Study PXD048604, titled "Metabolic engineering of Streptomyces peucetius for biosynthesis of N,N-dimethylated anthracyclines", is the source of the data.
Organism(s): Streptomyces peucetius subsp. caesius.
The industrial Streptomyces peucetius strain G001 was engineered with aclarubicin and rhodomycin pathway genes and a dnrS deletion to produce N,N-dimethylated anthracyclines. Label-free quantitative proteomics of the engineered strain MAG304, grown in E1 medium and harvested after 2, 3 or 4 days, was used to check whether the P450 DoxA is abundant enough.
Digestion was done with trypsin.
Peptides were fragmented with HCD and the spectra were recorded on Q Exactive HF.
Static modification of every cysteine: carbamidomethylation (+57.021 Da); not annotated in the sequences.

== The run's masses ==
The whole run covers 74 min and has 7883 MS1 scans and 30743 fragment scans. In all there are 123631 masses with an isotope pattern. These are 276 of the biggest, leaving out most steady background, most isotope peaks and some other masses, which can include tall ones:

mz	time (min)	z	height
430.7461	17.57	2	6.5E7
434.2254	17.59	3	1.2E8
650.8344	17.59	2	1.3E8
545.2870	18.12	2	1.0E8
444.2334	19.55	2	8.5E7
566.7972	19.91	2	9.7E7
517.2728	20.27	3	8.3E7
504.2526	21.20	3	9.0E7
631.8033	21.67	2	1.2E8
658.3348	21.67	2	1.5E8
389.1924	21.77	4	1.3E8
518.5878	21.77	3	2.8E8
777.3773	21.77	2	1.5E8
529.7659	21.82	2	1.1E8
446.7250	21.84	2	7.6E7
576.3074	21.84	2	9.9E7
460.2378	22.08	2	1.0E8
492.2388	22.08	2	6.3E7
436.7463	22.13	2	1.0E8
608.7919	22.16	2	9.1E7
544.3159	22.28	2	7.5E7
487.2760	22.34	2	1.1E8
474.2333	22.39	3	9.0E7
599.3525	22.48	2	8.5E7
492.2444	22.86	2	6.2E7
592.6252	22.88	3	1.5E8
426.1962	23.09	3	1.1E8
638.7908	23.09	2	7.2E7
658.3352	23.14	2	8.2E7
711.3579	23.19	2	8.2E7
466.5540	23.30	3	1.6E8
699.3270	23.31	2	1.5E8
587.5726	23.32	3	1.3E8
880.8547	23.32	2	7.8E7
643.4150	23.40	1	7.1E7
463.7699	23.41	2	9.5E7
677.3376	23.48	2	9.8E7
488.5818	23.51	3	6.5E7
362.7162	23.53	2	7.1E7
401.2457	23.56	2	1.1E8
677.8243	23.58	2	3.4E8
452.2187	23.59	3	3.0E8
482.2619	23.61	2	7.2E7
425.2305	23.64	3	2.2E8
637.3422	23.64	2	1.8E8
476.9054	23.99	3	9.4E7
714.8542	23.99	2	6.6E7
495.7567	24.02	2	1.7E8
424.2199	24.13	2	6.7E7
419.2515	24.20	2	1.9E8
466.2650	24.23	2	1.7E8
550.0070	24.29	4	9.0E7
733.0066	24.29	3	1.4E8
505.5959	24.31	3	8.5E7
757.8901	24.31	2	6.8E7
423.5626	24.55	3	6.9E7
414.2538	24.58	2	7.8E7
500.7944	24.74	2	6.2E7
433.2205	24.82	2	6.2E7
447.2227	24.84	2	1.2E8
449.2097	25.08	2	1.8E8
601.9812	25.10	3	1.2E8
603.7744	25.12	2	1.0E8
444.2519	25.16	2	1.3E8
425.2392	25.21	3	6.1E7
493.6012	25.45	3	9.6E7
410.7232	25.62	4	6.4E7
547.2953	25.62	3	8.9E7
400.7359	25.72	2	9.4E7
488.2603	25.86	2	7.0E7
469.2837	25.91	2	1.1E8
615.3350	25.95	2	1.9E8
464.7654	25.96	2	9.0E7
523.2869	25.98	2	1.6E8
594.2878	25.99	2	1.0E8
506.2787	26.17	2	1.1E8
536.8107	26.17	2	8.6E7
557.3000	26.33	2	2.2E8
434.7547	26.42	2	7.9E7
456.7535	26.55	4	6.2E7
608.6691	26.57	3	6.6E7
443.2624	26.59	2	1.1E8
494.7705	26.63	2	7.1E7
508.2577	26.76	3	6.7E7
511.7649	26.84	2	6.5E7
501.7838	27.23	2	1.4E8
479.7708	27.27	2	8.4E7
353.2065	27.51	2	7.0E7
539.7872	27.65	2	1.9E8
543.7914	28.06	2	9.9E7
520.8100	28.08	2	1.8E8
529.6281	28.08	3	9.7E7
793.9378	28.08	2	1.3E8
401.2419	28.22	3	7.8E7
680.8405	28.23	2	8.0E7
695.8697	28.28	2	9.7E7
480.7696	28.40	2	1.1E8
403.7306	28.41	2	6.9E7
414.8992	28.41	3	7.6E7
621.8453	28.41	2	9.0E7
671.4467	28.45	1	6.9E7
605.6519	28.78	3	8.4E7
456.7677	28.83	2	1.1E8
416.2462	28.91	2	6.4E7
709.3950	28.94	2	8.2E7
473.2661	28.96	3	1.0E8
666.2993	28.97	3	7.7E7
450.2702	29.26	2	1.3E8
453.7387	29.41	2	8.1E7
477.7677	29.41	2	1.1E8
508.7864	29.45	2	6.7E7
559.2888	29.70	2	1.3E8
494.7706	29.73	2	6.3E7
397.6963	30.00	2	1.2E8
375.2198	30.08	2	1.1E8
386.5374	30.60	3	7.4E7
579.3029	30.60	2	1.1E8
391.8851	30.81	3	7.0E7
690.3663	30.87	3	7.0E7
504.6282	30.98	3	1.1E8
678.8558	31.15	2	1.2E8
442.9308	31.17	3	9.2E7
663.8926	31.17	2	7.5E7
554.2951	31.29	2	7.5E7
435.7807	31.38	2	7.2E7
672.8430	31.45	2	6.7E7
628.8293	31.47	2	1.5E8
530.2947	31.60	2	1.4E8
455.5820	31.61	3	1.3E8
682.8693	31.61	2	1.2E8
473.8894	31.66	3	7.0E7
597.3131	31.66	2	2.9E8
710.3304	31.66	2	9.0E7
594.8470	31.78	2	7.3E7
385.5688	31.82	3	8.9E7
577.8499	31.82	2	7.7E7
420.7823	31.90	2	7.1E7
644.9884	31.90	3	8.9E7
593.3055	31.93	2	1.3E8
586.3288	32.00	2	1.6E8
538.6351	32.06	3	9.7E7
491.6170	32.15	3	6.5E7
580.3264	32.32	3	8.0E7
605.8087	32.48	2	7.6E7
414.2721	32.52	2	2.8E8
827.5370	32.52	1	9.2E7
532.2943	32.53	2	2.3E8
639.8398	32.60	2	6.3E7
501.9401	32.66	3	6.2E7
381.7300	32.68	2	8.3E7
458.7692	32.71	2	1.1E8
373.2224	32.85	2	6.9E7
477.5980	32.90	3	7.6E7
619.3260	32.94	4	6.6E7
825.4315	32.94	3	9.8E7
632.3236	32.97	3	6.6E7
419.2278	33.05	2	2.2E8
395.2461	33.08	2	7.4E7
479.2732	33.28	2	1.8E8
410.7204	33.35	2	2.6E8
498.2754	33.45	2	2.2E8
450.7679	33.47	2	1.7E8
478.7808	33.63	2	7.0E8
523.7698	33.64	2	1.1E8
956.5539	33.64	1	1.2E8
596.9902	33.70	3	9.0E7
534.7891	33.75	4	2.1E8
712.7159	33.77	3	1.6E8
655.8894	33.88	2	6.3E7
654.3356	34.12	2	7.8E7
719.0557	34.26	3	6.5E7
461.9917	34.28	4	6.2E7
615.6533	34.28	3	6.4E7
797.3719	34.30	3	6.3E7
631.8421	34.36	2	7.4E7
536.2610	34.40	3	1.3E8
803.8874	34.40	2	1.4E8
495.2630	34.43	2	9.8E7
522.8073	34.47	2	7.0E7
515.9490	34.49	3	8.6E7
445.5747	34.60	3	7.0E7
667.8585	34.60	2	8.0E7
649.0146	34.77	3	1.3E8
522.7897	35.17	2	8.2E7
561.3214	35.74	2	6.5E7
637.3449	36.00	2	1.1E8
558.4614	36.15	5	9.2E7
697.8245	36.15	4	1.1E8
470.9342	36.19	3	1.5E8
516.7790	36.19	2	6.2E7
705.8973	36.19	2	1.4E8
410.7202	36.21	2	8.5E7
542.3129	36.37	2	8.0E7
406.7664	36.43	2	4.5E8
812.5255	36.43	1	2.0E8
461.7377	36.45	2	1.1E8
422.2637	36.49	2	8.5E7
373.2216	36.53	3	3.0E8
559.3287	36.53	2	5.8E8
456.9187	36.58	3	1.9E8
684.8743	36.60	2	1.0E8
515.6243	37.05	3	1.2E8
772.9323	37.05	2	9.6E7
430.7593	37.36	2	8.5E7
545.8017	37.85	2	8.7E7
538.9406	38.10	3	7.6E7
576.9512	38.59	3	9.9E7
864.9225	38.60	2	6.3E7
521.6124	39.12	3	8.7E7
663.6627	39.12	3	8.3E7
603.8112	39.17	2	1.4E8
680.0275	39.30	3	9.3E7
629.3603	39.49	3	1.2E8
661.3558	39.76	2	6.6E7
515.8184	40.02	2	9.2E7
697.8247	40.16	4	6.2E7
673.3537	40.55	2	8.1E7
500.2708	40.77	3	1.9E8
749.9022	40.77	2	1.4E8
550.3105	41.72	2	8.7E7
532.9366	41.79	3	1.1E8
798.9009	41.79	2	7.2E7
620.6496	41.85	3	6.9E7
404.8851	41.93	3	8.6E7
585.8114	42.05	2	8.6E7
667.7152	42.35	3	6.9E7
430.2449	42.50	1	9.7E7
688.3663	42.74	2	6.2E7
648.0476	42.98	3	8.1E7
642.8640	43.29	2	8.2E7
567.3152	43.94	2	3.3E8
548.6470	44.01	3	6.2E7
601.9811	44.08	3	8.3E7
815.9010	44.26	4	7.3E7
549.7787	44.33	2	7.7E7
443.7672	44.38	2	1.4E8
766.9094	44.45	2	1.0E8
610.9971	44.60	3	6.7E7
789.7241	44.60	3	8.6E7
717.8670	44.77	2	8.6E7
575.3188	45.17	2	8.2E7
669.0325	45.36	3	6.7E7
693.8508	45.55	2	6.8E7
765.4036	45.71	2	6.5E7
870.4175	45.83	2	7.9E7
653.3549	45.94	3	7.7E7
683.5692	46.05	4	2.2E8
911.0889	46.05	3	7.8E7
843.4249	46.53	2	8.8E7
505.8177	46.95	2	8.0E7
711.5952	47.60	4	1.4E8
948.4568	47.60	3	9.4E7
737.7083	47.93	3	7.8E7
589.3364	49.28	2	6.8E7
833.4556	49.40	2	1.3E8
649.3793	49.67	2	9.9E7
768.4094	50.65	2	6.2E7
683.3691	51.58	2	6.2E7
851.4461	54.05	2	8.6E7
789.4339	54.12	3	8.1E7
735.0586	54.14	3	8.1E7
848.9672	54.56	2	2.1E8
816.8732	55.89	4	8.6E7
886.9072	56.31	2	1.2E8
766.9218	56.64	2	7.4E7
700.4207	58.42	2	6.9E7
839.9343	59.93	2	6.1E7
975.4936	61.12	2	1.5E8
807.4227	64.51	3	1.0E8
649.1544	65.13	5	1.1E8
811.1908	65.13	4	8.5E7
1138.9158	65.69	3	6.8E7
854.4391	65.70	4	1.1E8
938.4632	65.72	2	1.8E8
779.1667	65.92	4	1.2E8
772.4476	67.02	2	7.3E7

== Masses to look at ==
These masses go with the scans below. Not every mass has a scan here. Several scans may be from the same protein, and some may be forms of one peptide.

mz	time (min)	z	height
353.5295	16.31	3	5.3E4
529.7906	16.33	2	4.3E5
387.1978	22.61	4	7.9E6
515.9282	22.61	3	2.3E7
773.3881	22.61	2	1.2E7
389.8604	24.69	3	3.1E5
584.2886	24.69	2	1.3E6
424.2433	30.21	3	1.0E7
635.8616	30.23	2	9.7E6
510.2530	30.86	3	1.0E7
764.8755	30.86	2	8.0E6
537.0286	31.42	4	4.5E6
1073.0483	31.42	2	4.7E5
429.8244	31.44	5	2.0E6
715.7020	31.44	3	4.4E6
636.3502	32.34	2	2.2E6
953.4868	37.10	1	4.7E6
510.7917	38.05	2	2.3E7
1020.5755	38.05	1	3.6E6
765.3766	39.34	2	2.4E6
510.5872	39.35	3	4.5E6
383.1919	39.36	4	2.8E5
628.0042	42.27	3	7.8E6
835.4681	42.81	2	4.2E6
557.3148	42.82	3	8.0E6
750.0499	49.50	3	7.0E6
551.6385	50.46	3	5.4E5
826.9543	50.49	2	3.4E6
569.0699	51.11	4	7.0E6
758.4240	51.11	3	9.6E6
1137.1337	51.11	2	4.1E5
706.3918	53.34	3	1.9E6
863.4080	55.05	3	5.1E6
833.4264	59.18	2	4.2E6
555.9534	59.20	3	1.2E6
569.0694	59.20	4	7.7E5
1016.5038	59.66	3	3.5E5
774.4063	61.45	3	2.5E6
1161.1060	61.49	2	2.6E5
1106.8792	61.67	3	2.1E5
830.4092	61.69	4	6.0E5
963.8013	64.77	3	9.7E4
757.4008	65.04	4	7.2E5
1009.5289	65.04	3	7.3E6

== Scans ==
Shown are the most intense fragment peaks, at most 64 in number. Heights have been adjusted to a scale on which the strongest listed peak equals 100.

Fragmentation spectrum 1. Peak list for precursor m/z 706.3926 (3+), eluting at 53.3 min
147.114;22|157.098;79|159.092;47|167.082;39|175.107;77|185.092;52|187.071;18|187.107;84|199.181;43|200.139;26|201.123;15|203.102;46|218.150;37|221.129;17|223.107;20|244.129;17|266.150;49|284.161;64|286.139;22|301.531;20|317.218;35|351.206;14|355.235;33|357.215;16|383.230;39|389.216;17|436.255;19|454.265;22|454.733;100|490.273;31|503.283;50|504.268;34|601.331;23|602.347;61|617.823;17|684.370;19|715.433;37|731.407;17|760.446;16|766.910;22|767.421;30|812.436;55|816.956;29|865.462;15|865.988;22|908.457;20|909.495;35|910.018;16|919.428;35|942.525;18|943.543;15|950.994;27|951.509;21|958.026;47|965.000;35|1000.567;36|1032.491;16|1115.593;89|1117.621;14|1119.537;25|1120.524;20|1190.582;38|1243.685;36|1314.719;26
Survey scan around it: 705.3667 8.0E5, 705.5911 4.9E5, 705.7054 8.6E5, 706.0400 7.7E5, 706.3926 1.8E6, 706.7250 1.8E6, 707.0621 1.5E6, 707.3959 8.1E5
Ion assignments:
1115.593: y(11)
175.107: a(2)
284.161: internal PSV
602.347: y(6)
185.092: b(2)-H2O
503.283: y(5)
266.150: internal PSV-H2O
958.026: y(19)^2+
203.102: b(2)
383.230: internal PSVV
218.150: y(2)
715.433: y(7)
1000.567: y(10)
1243.685: y(12)
909.495: y(18)^2+
317.218: y(3)
200.139: y(2)-H2O
1314.719: y(13)
601.331: internal PSVVAF
766.910: y(15)^2+
286.139: internal TPS
454.265: internal PSVVA
147.114: y(1)
865.988: y(17)^2+
389.216: internal VAFA
731.407: y(14)^2+
357.215: internal SVVA
943.543: y(9)
201.123: y(2)-NH3
Candidate: TTPSVVAFAKN(+0.98)GEVLVGEVAK (confident)

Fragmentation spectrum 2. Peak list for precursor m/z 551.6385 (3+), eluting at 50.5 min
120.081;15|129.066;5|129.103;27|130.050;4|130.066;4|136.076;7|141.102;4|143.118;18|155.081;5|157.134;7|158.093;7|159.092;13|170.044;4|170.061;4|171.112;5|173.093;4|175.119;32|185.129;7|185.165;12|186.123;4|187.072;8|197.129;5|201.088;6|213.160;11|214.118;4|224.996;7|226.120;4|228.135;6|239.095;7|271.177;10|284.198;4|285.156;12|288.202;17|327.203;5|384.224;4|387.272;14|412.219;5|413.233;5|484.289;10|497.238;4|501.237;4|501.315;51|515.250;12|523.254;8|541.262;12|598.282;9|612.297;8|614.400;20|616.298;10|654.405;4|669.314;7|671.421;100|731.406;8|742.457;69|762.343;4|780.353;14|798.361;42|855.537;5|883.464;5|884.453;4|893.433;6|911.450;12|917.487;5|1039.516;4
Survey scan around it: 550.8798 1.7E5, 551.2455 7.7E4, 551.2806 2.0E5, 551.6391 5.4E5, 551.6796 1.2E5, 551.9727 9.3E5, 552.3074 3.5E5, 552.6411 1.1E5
Ion assignments:
671.421: y(6)
742.457: y(7)
501.315: y(4)
798.361: b(8)
175.119: y(1)
614.400: y(5)
143.118: internal GL-CO
288.202: y(2)
387.272: y(3)
780.353: b(8)-H2O
541.262: b(5)
285.156: internal GLN
185.165: internal VL-CO
911.450: b(9)
213.160: internal VL
484.289: y(4)-NH3
271.177: y(2)-NH3
523.254: b(5)-H2O
612.297: b(6)
187.072: internal GE
157.134: internal IA-CO
669.314: b(7)
185.129: internal IA
158.093: y(1)-NH3
201.088: internal EA
893.433: b(9)-H2O
228.135: internal LN
327.203: internal LNV
155.081: a(2)
129.066: internal AG
855.537: y(8)
171.112: internal GL
412.219: b(4)
186.123: internal NV-CO
214.118: internal NV
1039.516: b(11)
173.093: internal AT
384.224: a(4)
Candidate: (-17.03)-QATKEAGEIAGLNVLR (confident)

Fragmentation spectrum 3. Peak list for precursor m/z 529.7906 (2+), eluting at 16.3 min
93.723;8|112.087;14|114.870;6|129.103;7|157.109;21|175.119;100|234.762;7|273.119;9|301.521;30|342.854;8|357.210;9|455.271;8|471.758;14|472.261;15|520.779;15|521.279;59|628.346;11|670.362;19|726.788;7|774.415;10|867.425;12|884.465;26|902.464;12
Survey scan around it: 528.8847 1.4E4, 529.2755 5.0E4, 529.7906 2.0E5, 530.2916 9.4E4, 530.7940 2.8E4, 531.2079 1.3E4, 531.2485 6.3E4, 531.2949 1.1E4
Ion assignments:
175.119: y(1)
521.279: prec-NH3^2+
884.465: b(8)
157.109: y(1)-H2O
670.362: b(6)
520.779: prec-H2O^2+
112.087: immonium R-NH3
867.425: b(8)-NH3
902.464: y(8)
774.415: y(7)
273.119: y(2)-NH3
455.271: b(4)
Candidate: RQAVTNVDR (confident)

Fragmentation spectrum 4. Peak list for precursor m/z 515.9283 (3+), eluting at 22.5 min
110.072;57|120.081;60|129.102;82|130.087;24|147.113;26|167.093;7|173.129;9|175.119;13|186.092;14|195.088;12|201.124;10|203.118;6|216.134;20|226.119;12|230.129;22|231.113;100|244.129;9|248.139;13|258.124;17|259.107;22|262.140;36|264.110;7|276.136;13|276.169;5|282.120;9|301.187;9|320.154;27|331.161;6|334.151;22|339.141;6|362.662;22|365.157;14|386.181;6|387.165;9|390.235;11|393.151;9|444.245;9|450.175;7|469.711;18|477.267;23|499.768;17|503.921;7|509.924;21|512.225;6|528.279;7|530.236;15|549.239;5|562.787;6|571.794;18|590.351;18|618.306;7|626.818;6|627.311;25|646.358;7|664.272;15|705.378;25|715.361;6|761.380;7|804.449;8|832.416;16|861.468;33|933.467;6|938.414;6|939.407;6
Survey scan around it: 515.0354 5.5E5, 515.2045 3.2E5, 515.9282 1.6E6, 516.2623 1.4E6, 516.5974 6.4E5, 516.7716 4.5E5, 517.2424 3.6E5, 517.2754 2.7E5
Ion assignments:
129.102: y(1)-H2O
120.081: immonium F
110.072: immonium H
262.140: y(2)
861.468: y(8)
147.113: y(1)
627.311: y(12)-NH3^2+
705.378: y(6)
130.087: y(1)-NH3
477.267: y(4)
230.129: y(4)-H2O^2+
362.662: b(7)-H2O^2+
259.107: b(2)-NH3
334.151: b(6)-H2O^2+
509.924: prec-H2O^3+
216.134: internal SK
469.711: b(9)-H2O^2+
590.351: y(5)
571.794: y(11)^2+
499.768: y(9)^2+
258.124: b(2)-H2O
530.236: b(5)-H2O
276.136: b(2)
248.139: a(2)
195.088: internal GH
390.235: y(3)
201.124: internal LS
173.129: internal LS-CO
387.165: b(3)-NH3
244.129: y(2)-H2O
444.245: internal DLSK
282.120: internal SGH
804.449: y(7)
528.279: y(10)^2+
264.110: internal SGH-H2O
167.093: internal GH-CO
386.181: b(3)-H2O
339.141: internal SGHG
938.414: b(9)-H2O
331.161: internal SKD
626.818: y(12)-H2O^2+
562.787: y(11)-H2O^2+
Candidate: QFQSGHGVDLSKDK (confident)

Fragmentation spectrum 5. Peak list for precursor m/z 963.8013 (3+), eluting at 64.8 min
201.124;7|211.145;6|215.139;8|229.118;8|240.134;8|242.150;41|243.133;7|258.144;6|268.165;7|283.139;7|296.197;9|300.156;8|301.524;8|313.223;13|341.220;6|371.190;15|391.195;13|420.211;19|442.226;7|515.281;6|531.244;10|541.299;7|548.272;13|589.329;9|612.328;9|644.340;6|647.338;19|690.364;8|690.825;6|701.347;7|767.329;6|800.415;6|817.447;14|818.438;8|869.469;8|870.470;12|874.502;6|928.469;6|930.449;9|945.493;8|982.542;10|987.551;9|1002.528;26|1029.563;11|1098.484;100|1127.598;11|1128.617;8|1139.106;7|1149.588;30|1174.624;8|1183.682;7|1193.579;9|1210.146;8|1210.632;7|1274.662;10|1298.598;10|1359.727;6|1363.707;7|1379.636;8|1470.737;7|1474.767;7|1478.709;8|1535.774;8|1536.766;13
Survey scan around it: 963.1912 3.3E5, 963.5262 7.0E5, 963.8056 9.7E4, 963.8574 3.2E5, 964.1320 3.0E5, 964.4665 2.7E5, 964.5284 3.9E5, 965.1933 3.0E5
Ion assignments:
1098.484: y(9)
391.195: y(3)
1298.598: y(11)
1193.579: b(11)
1379.636: b(13)
300.156: internal LGE
1478.709: b(14)
268.165: internal VPA
767.329: y(6)
Candidate: DAESYLGEKVTDAVITVPAYFNDSER (fairly confident)

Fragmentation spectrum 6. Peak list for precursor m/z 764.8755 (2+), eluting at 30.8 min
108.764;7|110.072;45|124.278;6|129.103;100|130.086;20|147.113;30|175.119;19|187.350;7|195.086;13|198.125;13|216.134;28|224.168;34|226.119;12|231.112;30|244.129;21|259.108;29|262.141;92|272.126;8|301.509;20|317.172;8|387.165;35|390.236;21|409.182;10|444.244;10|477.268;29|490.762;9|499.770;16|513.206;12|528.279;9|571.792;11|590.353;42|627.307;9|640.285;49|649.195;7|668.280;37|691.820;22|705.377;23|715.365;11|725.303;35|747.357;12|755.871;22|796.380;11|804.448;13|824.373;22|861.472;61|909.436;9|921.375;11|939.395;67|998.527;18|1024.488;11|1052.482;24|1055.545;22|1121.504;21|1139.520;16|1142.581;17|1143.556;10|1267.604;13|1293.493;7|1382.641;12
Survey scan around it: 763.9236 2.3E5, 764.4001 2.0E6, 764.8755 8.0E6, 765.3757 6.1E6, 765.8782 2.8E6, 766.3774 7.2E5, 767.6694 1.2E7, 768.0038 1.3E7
Against scan 4, this peptide measures about 17.03 Da lighter. Recurring here: that scan's y(4), y(5), y(6), y(7), y(8), y(9)^2+, y(10)^2+ and y(11)^2+. Shifted by that mass: that scan's b(2) to 259.108.
Ion assignments:
129.103: y(1)-H2O
262.141: y(2)
939.395: b(9)
861.472: y(8)
640.285: a(6)
110.072: immonium H
590.353: y(5)
668.280: b(6)
387.165: b(3)
725.303: b(7)
231.112: a(2)
147.113: y(1)
259.108: b(2)
477.268: y(4)
216.134: internal SK
1052.482: b(10)
705.377: y(6)
755.871: prec-H2O^2+
691.820: b(13)^2+
1055.545: y(10)
824.373: b(8)
1121.504: b(11)-H2O
390.236: y(3)
244.129: y(2)-H2O
130.086: y(1)-NH3
998.527: y(9)
1142.581: y(11)
1139.520: b(11)
499.770: y(9)^2+
198.125: internal SK-H2O
804.448: y(7)
195.086: internal GH
1267.604: b(12)
1382.641: b(13)
513.206: b(5)-H2O
571.792: y(11)^2+
921.375: b(9)-H2O
1024.488: a(10)
796.380: a(8)
409.182: internal HGVD
444.244: internal DLSK
627.307: y(12)-NH3^2+
528.279: y(10)^2+
490.762: y(9)-H2O^2+
272.126: internal GVD
Candidate: (-17.03)-QFQSGHGVDLSKDK (confident)

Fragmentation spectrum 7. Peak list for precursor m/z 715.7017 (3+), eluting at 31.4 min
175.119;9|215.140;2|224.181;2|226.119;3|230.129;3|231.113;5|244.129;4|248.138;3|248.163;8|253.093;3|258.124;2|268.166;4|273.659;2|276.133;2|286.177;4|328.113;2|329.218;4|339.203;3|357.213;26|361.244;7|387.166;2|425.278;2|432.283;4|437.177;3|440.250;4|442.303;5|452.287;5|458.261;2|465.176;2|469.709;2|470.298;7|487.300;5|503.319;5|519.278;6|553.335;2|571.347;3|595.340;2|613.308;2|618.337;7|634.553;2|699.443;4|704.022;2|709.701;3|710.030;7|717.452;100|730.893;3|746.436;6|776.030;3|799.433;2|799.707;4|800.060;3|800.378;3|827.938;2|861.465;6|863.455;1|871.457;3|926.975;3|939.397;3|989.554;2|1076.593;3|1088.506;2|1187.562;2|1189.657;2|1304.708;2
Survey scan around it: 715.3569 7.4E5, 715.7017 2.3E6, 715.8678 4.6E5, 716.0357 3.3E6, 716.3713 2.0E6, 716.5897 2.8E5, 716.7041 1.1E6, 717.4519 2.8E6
Against scan 4, this peptide measures about 599.32 Da heavier. Recurring here: that scan's b(2). Moved by the same mass: scan 4's y(1) to 746.436 (y(6) here), y(2) to 861.465 (y(7) here), y(3) to 989.554 (y(8) here), y(4) to 1076.593 (y(9) here), y(5) to 1189.657 (y(10) here).
Ion assignments:
175.119: y(1)
618.337: y(5)
710.030: prec-NH3^3+
746.436: y(6)
861.465: y(7)
487.300: y(4)
329.218: internal LSK
926.975: y(17)-NH3^2+
1076.593: y(9)
871.457: y(16)^2+
939.397: b(9)-NH3
730.893: y(13)^2+
248.138: a(2)
709.701: prec-H2O^3+
387.166: b(3)-NH3
595.340: y(10)^2+
258.124: b(2)-H2O
276.133: b(2)
799.433: y(14)^2+
827.938: y(15)^2+
1189.657: y(10)
469.709: b(9)-H2O^2+
1304.708: y(11)
989.554: y(8)
Candidate: QFQSGHGVDLSKDKMALQR (confident)

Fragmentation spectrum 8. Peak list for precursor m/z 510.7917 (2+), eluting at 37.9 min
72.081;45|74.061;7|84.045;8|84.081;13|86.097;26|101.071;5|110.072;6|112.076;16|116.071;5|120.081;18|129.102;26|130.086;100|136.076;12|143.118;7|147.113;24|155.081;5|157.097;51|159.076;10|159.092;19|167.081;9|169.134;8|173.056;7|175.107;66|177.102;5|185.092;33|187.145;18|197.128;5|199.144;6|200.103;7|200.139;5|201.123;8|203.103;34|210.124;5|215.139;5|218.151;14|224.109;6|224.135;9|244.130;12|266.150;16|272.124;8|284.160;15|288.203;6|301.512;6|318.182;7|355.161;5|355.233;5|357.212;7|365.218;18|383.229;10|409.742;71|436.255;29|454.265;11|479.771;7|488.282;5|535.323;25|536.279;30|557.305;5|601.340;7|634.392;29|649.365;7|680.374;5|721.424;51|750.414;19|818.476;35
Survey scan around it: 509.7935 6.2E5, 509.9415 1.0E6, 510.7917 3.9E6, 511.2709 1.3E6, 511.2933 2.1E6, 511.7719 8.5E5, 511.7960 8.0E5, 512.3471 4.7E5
Compared with scan 1, the neutral mass is about 1096.59 Da lighter. Recurring here: scan 1's b(2), y(1) and y(2). Moved by the same mass, divided by the ion's charge: that scan's y(19)^2+ to 409.742 (y(8)^2+ here).
Ion assignments:
130.086: y(1)-NH3
409.742: y(8)^2+
175.107: a(2)
721.424: y(7)
72.081: immonium V
818.476: y(8)
203.103: b(2)
185.092: b(2)-H2O
436.255: y(4)
634.392: y(6)
129.102: y(1)-H2O
535.323: y(5)
147.113: y(1)
365.218: y(3)
120.081: immonium F
266.150: internal PSV-H2O
284.160: internal PSV
218.151: y(2)
84.081: immonium K-NH3
454.265: internal PSVVA
383.229: internal PSVV
201.123: y(2)-NH3
318.182: internal VAF
74.061: a(1)
357.212: internal SVVA
199.144: internal VV
200.139: y(2)-H2O
Candidate: TTPSVVAFAK (confident)
Apparently also in the isolation window: DGVTLPTYR/2 at m/z 511.27, with b(2) 173.056, b(3) 272.124, y(4) 536.279, y(5) 649.365, y(6) 750.414

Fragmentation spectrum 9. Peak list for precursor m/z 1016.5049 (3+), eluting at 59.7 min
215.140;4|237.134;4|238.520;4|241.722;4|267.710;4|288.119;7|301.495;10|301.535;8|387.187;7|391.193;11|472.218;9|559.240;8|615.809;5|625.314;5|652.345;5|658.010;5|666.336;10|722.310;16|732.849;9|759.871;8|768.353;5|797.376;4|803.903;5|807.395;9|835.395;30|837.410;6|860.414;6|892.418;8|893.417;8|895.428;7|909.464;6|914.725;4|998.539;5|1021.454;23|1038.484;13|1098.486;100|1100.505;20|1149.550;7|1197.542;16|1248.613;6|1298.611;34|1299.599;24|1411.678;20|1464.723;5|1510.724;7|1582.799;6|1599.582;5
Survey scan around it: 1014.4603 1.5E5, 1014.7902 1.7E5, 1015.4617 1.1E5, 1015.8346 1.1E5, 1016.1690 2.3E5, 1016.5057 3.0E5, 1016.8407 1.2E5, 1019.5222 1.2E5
Ion assignments:
1098.486: y(9)
1298.611: y(11)
835.395: b(7)
1021.454: b(9)
1411.678: y(12)
1197.542: y(10)
722.310: b(6)
391.193: y(3)
666.336: b(12)-H2O^2+
732.849: b(13)^2+
472.218: b(4)
807.395: a(7)
893.417: b(8) isotope
892.418: b(8)
759.871: b(14)-NH3^2+
559.240: b(5)
1149.550: b(10)
387.187: internal VTDA
1510.724: y(13)
288.119: internal AES
1248.613: b(11)
615.809: b(11)-H2O^2+
1464.723: b(13)
215.140: internal IT
Candidate: RDAESYLGEKVTDAVITVPAYFNDSER isolated at M+2 (confident)

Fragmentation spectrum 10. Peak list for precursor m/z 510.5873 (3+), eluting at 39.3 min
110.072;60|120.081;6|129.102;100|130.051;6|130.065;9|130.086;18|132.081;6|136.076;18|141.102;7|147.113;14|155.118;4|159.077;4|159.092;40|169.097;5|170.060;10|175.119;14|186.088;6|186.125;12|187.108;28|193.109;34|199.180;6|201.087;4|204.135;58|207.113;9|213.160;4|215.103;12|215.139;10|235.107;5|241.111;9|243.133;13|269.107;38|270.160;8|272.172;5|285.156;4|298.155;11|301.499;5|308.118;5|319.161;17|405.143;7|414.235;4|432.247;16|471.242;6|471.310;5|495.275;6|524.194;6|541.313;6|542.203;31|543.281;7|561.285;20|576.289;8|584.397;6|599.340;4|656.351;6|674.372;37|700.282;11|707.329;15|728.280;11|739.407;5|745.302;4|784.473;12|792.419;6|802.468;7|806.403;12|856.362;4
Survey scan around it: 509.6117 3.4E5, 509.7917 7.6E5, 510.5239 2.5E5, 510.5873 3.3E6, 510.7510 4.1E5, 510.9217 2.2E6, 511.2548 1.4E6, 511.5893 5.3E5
Ion assignments:
129.102: y(1)-H2O
110.072: immonium H
204.135: y(2)
159.092: immonium W
269.107: b(2)
674.372: y(6)
542.203: b(5)
187.108: y(2)-NH3
561.285: y(5)
130.086: y(1)-NH3
319.161: y(3)
432.247: y(4)
147.113: y(1)
243.133: internal IE
186.125: y(2)-H2O
728.280: b(6)
215.139: internal IE-CO
241.111: a(2)
802.468: y(7)
543.281: y(5)-H2O
405.143: internal MGTD
524.194: b(5)-H2O
471.242: internal IELD
308.118: b(3)-H2O
414.235: y(4)-H2O
159.077: internal GT
Candidate: HMGTDWKIELDGK (confident)

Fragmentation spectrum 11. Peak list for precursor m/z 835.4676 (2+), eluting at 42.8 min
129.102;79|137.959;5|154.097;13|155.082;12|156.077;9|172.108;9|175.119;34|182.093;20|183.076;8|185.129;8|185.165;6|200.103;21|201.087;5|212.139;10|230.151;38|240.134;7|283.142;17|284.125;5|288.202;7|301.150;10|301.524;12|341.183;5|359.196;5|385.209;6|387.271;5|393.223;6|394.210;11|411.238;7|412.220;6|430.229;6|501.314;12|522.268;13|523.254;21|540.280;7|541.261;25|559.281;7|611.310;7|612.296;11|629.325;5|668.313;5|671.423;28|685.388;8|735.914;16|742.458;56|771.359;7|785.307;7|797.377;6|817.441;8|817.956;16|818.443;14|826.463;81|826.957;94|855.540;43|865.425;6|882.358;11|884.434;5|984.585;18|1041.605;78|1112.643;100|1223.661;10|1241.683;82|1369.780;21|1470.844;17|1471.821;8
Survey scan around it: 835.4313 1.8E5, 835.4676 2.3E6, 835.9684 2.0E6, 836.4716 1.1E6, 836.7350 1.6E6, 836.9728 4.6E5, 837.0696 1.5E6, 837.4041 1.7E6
Against scan 2, this peptide measures about 17.03 Da heavier. Recurring here: that scan's y(1), y(2), y(3), y(4), y(6), y(7) and y(8). Shifted by that mass: scan 2's b(6) to 629.325.
Ion assignments:
1112.643: y(11)
826.957: prec-NH3^2+
1241.683: y(12)
826.463: prec-H2O^2+
1041.605: y(10)
742.458: y(7)
855.540: y(8)
230.151: internal TK
175.119: y(1)
671.423: y(6)
541.261: b(5)-NH3
200.103: b(2)
1369.780: y(13)
182.093: b(2)-H2O
984.585: y(9)
283.142: b(3)-H2O
735.914: y(14)^2+
501.314: y(4)
612.296: b(6)-NH3
301.150: b(3)
212.139: internal TK-H2O
172.108: a(2)
685.388: y(13)^2+
185.129: internal IA
183.076: b(2)-NH3
540.280: b(5)-H2O
611.310: b(6)-H2O
411.238: b(4)-H2O
288.202: y(2)
797.377: b(8)-H2O
412.220: b(4)-NH3
430.229: internal ATKE
201.087: internal EA
284.125: b(3)-NH3
629.325: b(6)
387.271: y(3)
Candidate: QATKEAGEIAGLNVLR (confident)

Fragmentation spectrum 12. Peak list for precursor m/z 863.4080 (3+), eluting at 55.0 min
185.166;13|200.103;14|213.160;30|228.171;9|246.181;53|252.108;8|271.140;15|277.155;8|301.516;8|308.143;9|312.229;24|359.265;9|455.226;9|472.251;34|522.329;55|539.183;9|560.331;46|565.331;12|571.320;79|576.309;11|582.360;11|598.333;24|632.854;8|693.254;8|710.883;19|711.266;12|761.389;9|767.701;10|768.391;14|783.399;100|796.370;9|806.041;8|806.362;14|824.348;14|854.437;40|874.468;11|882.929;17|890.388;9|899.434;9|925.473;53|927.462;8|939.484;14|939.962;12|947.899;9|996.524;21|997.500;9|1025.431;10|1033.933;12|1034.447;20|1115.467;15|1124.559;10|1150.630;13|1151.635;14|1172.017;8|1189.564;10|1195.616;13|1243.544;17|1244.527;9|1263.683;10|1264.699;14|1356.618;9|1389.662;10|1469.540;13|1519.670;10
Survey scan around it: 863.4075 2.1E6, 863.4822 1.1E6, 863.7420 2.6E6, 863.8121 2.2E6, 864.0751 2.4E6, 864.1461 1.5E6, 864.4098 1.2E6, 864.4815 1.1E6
Ion assignments:
522.329: y(4)
246.181: y(2)
560.331: y(9)^2+
854.437: y(14)^2+
710.883: y(11)^2+
882.929: y(15)^2+
1115.467: b(20)^2+
768.391: y(12)^2+
824.348: b(8)
939.484: y(16)^2+
1469.540: b(14)
711.266: b(7)
1033.933: b(19)^2+
767.701: y(20)^3+
1025.431: b(19)-NH3^2+
228.171: y(2)-H2O
359.265: y(3)
806.041: y(21)^3+
693.254: b(7)-H2O
1172.017: b(21)^2+
Candidate: ATN(+0.98)GDNHLGGDDWDQRVVDYLVK (leaning); or ATNGDN(+0.98)HLGGDDWDQRVVDYLVK (doubtful)
The fragments leave the site open.

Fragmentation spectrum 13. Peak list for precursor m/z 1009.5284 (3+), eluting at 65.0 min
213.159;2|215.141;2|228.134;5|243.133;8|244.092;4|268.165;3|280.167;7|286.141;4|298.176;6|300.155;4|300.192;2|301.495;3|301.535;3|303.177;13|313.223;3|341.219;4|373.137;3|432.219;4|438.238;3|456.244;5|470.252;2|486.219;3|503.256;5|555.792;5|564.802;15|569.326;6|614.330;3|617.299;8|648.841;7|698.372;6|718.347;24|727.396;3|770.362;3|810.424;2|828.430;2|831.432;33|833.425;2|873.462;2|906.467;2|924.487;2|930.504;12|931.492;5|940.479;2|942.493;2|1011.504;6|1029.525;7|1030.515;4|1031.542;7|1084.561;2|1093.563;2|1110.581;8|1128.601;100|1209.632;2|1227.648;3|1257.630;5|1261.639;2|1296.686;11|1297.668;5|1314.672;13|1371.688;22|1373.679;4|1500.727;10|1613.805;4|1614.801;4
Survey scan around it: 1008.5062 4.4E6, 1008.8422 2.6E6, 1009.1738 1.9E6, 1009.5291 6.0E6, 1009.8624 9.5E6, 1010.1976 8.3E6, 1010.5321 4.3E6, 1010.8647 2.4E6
Ion assignments:
1128.601: b(12)
831.432: y(8)
718.347: y(7)
1371.688: y(14)
564.802: y(11)^2+
303.177: y(3)
1314.672: b(14)
930.504: y(9)
1296.686: b(14)-H2O
1500.727: y(15)
243.133: internal LE
1110.581: b(12)-H2O
617.299: y(6)
1031.542: y(10)
1029.525: b(11)
280.167: internal PTV-H2O
648.841: y(13)-H2O^2+
298.176: internal PTV
569.326: b(6)
1011.504: b(11)-H2O
228.134: b(3)
1257.630: y(12)
456.244: b(5)
1297.668: b(14)-NH3
555.792: y(11)-H2O^2+
503.256: y(5)
300.155: internal LEG
1614.801: y(16) isotope
286.141: internal GID
244.092: internal EGG
432.219: y(4)
1613.805: y(16)
341.219: b(4)
1227.648: b(13)
313.223: a(4)
373.137: internal EGGE
438.238: b(5)-H2O
727.396: b(8)
924.487: b(10)-H2O
942.493: b(10)
300.192: internal SVL
1209.632: b(13)-H2O
810.424: b(9)-H2O
828.430: b(9)
213.159: internal VL
Candidate: AVGIDLGTTNSVVSVLEGGEPTVITNAEGAR (confident)

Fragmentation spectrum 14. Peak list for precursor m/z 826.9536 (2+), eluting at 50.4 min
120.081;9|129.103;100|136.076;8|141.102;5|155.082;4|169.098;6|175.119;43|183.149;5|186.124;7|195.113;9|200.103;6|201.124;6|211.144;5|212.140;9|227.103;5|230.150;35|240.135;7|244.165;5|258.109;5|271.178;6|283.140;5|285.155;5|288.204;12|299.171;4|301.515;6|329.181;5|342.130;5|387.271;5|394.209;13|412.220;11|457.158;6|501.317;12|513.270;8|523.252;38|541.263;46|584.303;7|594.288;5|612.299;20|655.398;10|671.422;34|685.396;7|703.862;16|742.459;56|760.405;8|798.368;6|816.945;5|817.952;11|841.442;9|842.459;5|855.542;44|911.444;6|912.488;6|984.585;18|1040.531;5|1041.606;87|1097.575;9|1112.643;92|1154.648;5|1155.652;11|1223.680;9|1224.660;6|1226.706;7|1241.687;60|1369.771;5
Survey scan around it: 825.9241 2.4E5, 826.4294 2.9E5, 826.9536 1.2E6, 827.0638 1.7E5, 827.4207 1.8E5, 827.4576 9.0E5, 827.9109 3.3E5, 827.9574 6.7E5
The same neutral mass as scan 2, in a different charge state and at about the same time. Recurring here: scan 2's b(9), y(1), y(2), y(3), y(4), y(6), y(7) and y(8).
Ion assignments:
1112.643: y(11)
1041.606: y(10)
1241.687: y(12)
742.459: y(7)
541.263: b(5)
855.542: y(8)
175.119: y(1)
523.252: b(5)-H2O
230.150: internal TK
671.422: y(6)
612.299: b(6)
984.585: y(9)
394.209: b(4)-H2O
501.317: y(4)
288.204: y(2)
412.220: b(4)
817.952: prec-H2O^2+
212.140: internal TK-H2O
1223.680: y(12)-H2O
513.270: a(5)
685.396: y(13)^2+
584.303: a(6)
271.178: y(2)-NH3
1224.660: y(12)-NH3
911.444: b(9)
798.368: b(8)
258.109: internal EAG
329.181: internal KEA
387.271: y(3)
594.288: b(6)-H2O
1369.771: y(13)
285.155: internal GLN
155.082: a(2)
Candidate: (-17.03)-QATKEAGEIAGLNVLR (confident)

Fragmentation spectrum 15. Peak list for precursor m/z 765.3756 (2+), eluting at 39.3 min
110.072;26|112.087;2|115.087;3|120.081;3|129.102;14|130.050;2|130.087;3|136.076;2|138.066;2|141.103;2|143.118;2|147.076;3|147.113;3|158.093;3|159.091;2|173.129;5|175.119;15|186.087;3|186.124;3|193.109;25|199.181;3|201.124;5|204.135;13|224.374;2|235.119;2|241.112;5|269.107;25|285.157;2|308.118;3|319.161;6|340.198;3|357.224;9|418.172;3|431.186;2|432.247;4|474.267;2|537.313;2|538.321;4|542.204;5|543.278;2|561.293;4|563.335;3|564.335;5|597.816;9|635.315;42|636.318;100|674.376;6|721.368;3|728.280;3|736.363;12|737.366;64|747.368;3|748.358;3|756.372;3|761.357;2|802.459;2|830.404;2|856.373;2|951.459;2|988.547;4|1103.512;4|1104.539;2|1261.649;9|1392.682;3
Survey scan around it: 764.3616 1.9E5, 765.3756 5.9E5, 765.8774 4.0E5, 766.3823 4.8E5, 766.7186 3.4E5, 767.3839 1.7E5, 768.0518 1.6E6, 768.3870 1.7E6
The same neutral mass as scan 10, in a different charge state and at about the same time. The peaks in common include scan 10's b(6), y(1), y(2), y(3), y(4), y(5), y(6) and y(7).
Ion assignments:
110.072: immonium H
269.107: b(2)
129.102: y(1)-H2O
204.135: y(2)
1261.649: y(11)
674.376: y(6)
319.161: y(3)
241.112: a(2)
542.204: b(5)
561.293: y(5)
432.247: y(4)
988.547: y(8)
1392.682: y(12)
728.280: b(6)
186.124: y(2)-H2O
147.113: y(1)
130.087: y(1)-NH3
308.118: b(3)-H2O
756.372: prec-H2O^2+
951.459: b(8)-H2O
802.459: y(7)
543.278: y(5)-H2O
856.373: b(7)
159.091: immonium W
Candidate: HMGTDWKIELDGK (confident)

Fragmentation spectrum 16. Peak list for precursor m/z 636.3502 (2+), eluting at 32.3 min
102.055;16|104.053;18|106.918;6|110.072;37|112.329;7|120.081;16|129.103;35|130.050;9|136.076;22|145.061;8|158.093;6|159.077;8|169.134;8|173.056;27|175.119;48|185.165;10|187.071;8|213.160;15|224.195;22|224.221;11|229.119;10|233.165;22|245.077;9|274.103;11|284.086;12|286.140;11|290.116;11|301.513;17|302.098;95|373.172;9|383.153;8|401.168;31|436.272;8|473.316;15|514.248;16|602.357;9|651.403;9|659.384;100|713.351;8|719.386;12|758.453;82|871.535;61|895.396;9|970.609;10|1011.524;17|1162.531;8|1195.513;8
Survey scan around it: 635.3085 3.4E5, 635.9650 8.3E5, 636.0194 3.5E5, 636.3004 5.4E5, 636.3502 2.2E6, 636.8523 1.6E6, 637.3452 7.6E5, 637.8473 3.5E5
Ion assignments:
659.384: y(6)
302.098: b(3)
758.453: y(7)
871.535: y(8)
175.119: y(1)
401.168: b(4)
173.056: b(2)
514.248: b(5)
102.055: immonium E
473.316: y(4)
213.160: internal VL
284.086: b(3)-H2O
286.140: internal GEV
274.103: a(3)
185.165: internal VL-CO
970.609: y(9)
229.119: internal EV
602.357: y(5)
373.172: a(4)
187.071: internal GE
145.061: a(2)
159.077: internal GE-CO
436.272: y(8)^2+
383.153: b(4)-H2O
158.093: y(1)-NH3
Candidate: N(+0.98)GEVLVGEVAKR (confident)

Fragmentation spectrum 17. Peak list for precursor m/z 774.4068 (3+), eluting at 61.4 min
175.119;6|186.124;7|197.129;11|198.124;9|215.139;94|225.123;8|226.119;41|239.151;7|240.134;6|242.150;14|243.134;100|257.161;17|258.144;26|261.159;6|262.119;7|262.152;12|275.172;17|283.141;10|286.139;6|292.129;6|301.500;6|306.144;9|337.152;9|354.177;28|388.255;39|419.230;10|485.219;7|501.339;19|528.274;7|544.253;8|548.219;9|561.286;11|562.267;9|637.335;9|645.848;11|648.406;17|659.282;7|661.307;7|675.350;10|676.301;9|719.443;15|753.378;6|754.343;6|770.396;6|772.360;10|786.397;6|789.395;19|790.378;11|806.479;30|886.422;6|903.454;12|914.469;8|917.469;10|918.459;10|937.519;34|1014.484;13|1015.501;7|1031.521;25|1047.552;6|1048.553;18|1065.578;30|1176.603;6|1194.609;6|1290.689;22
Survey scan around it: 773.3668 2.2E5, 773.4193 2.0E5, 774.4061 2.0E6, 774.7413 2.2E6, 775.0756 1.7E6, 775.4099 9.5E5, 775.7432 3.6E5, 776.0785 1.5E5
Ion assignments:
243.134: b(2)
215.139: a(2)
226.119: internal PQ
388.255: y(3)
937.519: y(8)
806.479: y(7)
1065.578: y(9)
354.177: internal PQQ
258.144: y(2)-NH3
1031.521: b(9)
1290.689: y(11)
501.339: y(4)
1048.553: y(9)-NH3
257.161: y(2)-H2O
648.406: y(5)
275.172: y(2)
719.443: y(6)
242.150: internal LQ
1014.484: b(9)-NH3
645.848: y(11)^2+
419.230: internal SAFI
917.469: b(8)
306.144: internal SAF
637.335: y(11)-NH3^2+
198.124: internal PQ-CO
225.123: b(2)-H2O
186.124: internal GK
485.219: internal PQQM
1015.501: b(18)-NH3^2+
262.119: internal NF
261.159: internal FI
753.378: b(7)-NH3
286.139: internal LDG
1176.603: y(10)-NH3
Candidate: IELDGKNFNPQQMSAFILQK (confident)

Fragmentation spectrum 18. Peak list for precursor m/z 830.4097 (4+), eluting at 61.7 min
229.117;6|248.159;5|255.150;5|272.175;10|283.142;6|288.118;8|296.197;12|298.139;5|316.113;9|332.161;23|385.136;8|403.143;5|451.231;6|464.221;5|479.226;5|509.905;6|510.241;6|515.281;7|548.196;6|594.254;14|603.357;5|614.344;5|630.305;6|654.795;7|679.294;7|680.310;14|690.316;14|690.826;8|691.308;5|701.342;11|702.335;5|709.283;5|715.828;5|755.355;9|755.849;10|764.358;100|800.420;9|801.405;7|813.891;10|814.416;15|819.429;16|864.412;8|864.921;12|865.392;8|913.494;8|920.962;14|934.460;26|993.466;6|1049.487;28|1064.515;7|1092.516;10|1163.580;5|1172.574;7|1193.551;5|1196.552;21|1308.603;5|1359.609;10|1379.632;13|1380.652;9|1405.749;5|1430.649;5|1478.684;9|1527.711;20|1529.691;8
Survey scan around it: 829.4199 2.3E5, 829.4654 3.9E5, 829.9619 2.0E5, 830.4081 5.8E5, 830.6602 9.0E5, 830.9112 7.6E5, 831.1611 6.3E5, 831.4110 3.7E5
Against scan 5, this peptide measures about 429.23 Da heavier. The peaks in common include that scan's b(13) and b(14). Moved by the same mass: scan 5's y(6) to 1196.552 (y(10) here), y(9) to 1527.711 (y(13) here).
Ion assignments:
764.358: y(13)^2+
1049.487: y(9)
934.460: y(8)
332.161: internal PAY
1196.552: y(10)
1527.711: y(13)
819.429: y(7)
594.254: internal PAYFN(+0.98)
920.962: y(16)^2+
690.316: b(13)^2+
680.310: y(11)^2+
1379.632: b(13)
864.921: y(15)^2+ isotope
1092.516: b(10)
1359.609: y(11)
813.891: y(14)^2+
755.849: y(13)-NH3^2+
755.355: y(13)-H2O^2+
1478.684: b(14)
316.113: b(3)
864.412: y(15)^2+
288.118: a(3)
385.136: b(4)-H2O
679.294: b(6)
801.405: y(7)-H2O
654.795: b(12)^2+
548.196: b(5)-H2O
510.241: y(13)^3+ isotope
509.905: y(13)^3+
993.466: b(9)
1430.649: y(12)
248.159: y(2)
715.828: y(12)^2+
1163.580: y(21)^2+
479.226: internal PAYF
1308.603: b(12)
603.357: y(5)
403.143: b(4)
1193.551: b(11)
709.283: internal PAYFN(+0.98)D
Candidate: DAESYLGEKVTDAVITVPAYFN(+0.98)DSERQATK (confident)

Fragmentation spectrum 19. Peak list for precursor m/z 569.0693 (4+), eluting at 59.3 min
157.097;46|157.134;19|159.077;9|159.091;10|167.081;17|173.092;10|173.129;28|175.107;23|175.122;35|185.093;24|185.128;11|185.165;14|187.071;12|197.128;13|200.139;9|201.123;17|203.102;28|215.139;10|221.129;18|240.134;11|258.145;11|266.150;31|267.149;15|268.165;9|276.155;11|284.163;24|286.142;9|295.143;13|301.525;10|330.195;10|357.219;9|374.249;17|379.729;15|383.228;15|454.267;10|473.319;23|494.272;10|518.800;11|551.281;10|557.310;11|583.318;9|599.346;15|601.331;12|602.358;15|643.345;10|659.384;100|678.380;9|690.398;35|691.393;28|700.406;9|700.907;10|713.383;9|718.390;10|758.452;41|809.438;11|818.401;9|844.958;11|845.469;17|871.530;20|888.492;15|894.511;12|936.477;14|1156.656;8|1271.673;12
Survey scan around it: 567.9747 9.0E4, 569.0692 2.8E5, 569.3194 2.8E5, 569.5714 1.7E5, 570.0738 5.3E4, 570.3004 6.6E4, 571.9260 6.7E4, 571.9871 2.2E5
Compared with scan 1, this peptide measures about 156.09 Da heavier. Shared peaks include scan 1's b(2). Moved by the same mass: that scan's y(2) to 374.249 (y(3) here), y(3) to 473.319 (y(4) here), y(5) to 659.384 (y(6) here), y(6) to 758.452 (y(7) here), y(7) to 871.530 (y(8) here).
Ion assignments:
659.384: y(6)
157.097: internal VG
758.452: y(7)
175.122: y(1)
266.150: internal PSV-H2O
691.393: y(13)-H2O^2+
203.102: b(2)
185.093: b(2)-H2O
284.163: internal PSV
175.107: a(2)
473.319: y(4)
871.530: y(8)
374.249: y(3)
383.228: internal PSVV
602.358: y(5)
379.729: y(7)^2+
894.511: y(17)^2+
601.331: internal PSVVAF
1271.673: y(12)
187.071: internal GE
809.438: y(15)^2+
844.958: y(16)^2+
700.907: y(13)^2+ isotope
454.267: internal PSVVA
330.195: y(6)^2+
286.142: internal TPS
700.406: y(13)^2+
357.219: y(3)-NH3
159.077: internal GE-CO
200.139: internal AK
1156.656: y(11)
Candidate: TTPSVVAFAKN(+0.98)GEVLVGEVAKR (fairly confident)

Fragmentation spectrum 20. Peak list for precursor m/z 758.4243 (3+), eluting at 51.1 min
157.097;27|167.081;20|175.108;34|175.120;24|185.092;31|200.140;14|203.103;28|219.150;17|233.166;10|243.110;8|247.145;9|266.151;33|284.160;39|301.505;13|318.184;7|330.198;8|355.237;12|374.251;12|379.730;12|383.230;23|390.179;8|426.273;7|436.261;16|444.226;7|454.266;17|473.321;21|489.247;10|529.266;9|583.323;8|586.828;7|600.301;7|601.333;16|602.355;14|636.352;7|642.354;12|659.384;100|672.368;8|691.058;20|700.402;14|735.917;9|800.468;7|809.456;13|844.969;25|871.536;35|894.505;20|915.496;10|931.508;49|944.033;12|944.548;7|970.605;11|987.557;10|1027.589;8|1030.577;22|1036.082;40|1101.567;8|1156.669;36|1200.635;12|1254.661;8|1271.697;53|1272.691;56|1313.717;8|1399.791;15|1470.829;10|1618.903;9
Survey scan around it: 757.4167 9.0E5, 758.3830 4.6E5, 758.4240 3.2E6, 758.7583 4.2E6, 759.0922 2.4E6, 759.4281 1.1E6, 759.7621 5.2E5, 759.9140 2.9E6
The same neutral mass as scan 19, at another charge, but 8 min earlier. Recurring here: that scan's y(7)^2+, y(8), y(11), y(12), y(13)^2+, y(15)^2+, y(16)^2+ and y(17)^2+.
Ion assignments:
659.384: y(6)
1272.691: y(12) isotope
1271.697: y(12)
1036.082: y(20)^2+
284.160: internal PSV
1156.669: y(11)
871.536: y(8)
175.108: a(2)
266.151: internal PSV-H2O
185.092: b(2)-H2O
203.103: b(2)
157.097: internal VG
844.969: y(16)^2+
175.120: y(1)
383.230: internal PSVV
473.321: y(4)
894.505: y(17)^2+
691.058: y(20)^3+
454.266: internal PSVVA
601.333: internal PSVVAF
1399.791: y(13)
700.402: y(13)^2+
200.140: internal AK
809.456: y(15)^2+
944.033: y(18)^2+
374.251: y(3)
642.354: y(6)-NH3
379.730: y(7)^2+
970.605: y(9)
987.557: y(19)^2+
1470.829: y(14)
735.917: y(14)^2+
1254.661: y(12)-NH3
330.198: y(6)^2+
636.352: y(12)^2+
318.184: internal VAF
Candidate: TTPSVVAFAKN(+0.98)GEVLVGEVAKR (confident)

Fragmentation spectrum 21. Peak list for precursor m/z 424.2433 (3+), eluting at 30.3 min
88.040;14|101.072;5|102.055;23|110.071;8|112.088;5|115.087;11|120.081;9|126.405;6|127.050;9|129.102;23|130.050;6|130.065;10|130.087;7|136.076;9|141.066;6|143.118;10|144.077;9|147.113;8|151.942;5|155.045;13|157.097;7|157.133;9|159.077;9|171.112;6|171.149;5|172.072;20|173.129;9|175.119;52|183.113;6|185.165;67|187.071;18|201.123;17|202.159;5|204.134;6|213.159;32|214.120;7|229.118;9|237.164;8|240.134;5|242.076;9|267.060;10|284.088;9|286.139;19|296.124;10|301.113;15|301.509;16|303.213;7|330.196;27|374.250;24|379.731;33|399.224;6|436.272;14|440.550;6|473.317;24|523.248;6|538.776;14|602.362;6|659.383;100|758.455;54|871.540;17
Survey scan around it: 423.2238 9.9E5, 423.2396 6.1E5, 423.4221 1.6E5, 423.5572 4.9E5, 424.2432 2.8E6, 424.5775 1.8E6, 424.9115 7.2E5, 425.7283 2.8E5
Compared with scan 16, the neutral mass is about 0.98 Da lighter. Shared peaks include that scan's y(1), y(4), y(5), y(6), y(7), y(8) and y(8)^2+. Moved by the same mass: that scan's b(2) to 172.072, b(3) to 301.113.
Ion assignments:
659.383: y(6)
185.165: internal VL-CO
758.455: y(7)
175.119: y(1)
379.731: y(7)^2+
213.159: internal VL
330.196: y(6)^2+
473.317: y(4)
374.250: y(3)
102.055: immonium E
129.102: internal VG-CO
172.072: b(2)
286.139: internal GEV
187.071: internal GE
871.540: y(8)
201.123: internal EV-CO
301.113: b(3)
436.272: y(8)^2+
155.045: b(2)-NH3
143.118: internal VA-CO
229.118: internal EV
144.077: a(2)
284.088: b(3)-NH3
159.077: internal GE-CO
237.164: y(4)^2+
157.097: internal VG
303.213: y(2)
602.362: y(5)
399.224: internal GEVL
171.112: internal VA
112.088: immonium R-NH3
Candidate: NGEVLVGEVAKR (confident)

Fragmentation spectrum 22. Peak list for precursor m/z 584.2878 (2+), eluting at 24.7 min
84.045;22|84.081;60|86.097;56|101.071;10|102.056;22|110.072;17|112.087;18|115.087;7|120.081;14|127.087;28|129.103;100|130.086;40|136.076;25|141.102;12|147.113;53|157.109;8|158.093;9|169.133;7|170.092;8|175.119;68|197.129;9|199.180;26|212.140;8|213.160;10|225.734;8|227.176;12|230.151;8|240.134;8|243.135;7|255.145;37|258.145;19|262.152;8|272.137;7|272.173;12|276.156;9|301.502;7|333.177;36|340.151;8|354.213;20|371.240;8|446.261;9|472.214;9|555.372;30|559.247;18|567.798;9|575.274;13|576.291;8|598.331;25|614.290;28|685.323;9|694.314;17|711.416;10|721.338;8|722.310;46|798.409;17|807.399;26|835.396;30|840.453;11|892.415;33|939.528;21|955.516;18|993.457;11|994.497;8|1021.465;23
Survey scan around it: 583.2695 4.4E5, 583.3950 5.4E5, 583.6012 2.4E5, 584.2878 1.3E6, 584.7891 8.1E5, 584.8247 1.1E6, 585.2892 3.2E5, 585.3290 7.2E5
Ion assignments:
129.103: y(1)-H2O
84.081: immonium K-NH3
86.097: immonium L/I
147.113: y(1)
722.310: b(6)
130.086: y(1)-NH3
333.177: y(3)
892.415: b(8)
835.396: b(7)
807.399: a(7)
136.076: immonium Y
1021.465: b(9)
84.045: immonium E-H2O
102.056: immonium E
258.145: y(2)-H2O
559.247: b(5)
112.087: immonium R-NH3
694.314: a(6)
575.274: prec-H2O^2+
993.457: y(9)-H2O
276.156: y(2)
446.261: y(4)
472.214: b(4)
272.137: b(2)
Candidate: RDAESYLGEK (confident)

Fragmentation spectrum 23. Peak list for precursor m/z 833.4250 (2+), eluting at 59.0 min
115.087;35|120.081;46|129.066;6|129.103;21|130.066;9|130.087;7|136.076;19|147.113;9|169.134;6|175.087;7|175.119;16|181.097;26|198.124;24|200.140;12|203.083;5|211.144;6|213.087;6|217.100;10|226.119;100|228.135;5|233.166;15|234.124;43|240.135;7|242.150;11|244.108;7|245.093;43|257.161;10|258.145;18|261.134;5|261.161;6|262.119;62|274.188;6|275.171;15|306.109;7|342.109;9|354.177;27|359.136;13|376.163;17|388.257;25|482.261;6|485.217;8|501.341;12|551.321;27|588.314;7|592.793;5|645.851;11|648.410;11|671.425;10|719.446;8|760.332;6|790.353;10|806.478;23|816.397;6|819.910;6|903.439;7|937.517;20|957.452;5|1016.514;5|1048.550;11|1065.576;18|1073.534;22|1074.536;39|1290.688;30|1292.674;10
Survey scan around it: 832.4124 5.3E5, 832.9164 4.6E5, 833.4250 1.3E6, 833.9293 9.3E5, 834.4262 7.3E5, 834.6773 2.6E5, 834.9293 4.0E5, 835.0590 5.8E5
Relative to scan 17, this peptide measures about 655.36 Da lighter. Shared peaks include scan 17's y(4), y(5), y(6), y(7), y(8), y(9), y(11) and y(11)^2+. Shifted by that mass: scan 17's b(9) to 376.163 (b(3) here).
Ion assignments:
226.119: internal PQ
262.119: b(2)
120.081: immonium F
245.093: b(2)-NH3
234.124: a(2)
1290.688: y(11)
354.177: internal PQQ
388.257: y(3)
198.124: internal PQ-CO
806.478: y(7)
129.103: y(1)-H2O
937.517: y(8)
258.145: y(2)-NH3
1065.576: y(9)
376.163: b(3)
275.171: y(2)
233.166: internal FI-CO
359.136: b(3)-NH3
501.341: y(4)
648.410: y(5)
645.851: y(11)^2+
1048.550: y(9)-NH3
242.150: internal LQ
257.161: y(2)-H2O
147.113: y(1)
485.217: internal PQQM
719.446: y(6)
244.108: b(2)-H2O
130.087: y(1)-NH3
588.314: y(10)-H2O^2+
261.161: internal FI
Candidate: NFNPQQMSAFILQK (confident)

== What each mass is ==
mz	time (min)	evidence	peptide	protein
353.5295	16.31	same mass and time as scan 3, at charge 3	RQAVTNVDR	dnaK
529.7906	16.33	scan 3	RQAVTNVDR	dnaK
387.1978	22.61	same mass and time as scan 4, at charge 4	QFQSGHGVDLSKDK	dnaK
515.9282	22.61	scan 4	QFQSGHGVDLSKDK	dnaK
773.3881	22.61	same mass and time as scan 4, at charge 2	QFQSGHGVDLSKDK	dnaK
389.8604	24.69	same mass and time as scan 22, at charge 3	RDAESYLGEK	dnaK
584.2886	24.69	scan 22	RDAESYLGEK	dnaK
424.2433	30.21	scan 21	NGEVLVGEVAKR	dnaK
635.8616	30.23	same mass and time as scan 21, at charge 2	NGEVLVGEVAKR	dnaK
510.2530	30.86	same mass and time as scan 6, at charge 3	(-17.03)-QFQSGHGVDLSKDK	dnaK
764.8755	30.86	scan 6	(-17.03)-QFQSGHGVDLSKDK	dnaK
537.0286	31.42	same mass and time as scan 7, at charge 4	QFQSGHGVDLSKDKMALQR	dnaK
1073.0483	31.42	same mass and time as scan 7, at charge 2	QFQSGHGVDLSKDKMALQR	dnaK
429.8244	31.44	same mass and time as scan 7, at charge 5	QFQSGHGVDLSKDKMALQR	dnaK
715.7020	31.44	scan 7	QFQSGHGVDLSKDKMALQR	dnaK
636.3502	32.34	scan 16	N(+0.98)GEVLVGEVAKR	dnaK
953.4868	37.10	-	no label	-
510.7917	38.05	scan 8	TTPSVVAFAK	dnaK
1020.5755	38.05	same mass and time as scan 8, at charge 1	TTPSVVAFAK	dnaK
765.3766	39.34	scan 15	HMGTDWKIELDGK	dnaK
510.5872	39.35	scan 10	HMGTDWKIELDGK	dnaK
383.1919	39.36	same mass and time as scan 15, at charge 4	HMGTDWKIELDGK	dnaK
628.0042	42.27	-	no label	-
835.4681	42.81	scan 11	QATKEAGEIAGLNVLR	dnaK
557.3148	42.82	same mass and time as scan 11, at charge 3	QATKEAGEIAGLNVLR	dnaK
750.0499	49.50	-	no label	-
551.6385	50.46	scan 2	(-17.03)-QATKEAGEIAGLNVLR	dnaK
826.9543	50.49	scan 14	(-17.03)-QATKEAGEIAGLNVLR	dnaK
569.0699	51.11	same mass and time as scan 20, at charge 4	TTPSVVAFAKN(+0.98)GEVLVGEVAKR	dnaK
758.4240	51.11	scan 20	TTPSVVAFAKN(+0.98)GEVLVGEVAKR	dnaK
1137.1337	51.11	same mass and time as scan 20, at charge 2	TTPSVVAFAKN(+0.98)GEVLVGEVAKR	dnaK
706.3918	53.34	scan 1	TTPSVVAFAKN(+0.98)GEVLVGEVAK	dnaK
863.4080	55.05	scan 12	ATN(+0.98)GDNHLGGDDWDQRVVDYLVK (site uncertain)	dnaK
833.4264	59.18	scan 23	NFNPQQMSAFILQK	dnaK
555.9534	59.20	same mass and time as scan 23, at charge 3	NFNPQQMSAFILQK	dnaK
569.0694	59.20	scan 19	TTPSVVAFAKN(+0.98)GEVLVGEVAKR	dnaK
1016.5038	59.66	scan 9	RDAESYLGEKVTDAVITVPAYFNDSER isolated at M+2	dnaK
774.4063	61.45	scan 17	IELDGKNFNPQQMSAFILQK	dnaK
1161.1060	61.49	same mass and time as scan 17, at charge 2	IELDGKNFNPQQMSAFILQK	dnaK
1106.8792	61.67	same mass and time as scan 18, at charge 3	DAESYLGEKVTDAVITVPAYFN(+0.98)DSERQATK	dnaK
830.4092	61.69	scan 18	DAESYLGEKVTDAVITVPAYFN(+0.98)DSERQATK	dnaK
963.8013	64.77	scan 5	DAESYLGEKVTDAVITVPAYFNDSER	dnaK
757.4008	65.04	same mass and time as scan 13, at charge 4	AVGIDLGTTNSVVSVLEGGEPTVITNAEGAR	dnaK
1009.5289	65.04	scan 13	AVGIDLGTTNSVVSVLEGGEPTVITNAEGAR	dnaK

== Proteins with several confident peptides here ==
- Scans 1, 2, 3, 4, 5, 6, 7, 8, 9, 10, 11, 12, 13, 14, 15, 16, 17, 18, 19, 20, 21, 22 and 23: 17 peptides of Chaperone protein DnaK (dnaK, A0ABY6IB50). These scans cover residues 4-64, 72-98, 101-143 and 190-231 of its 613 residues.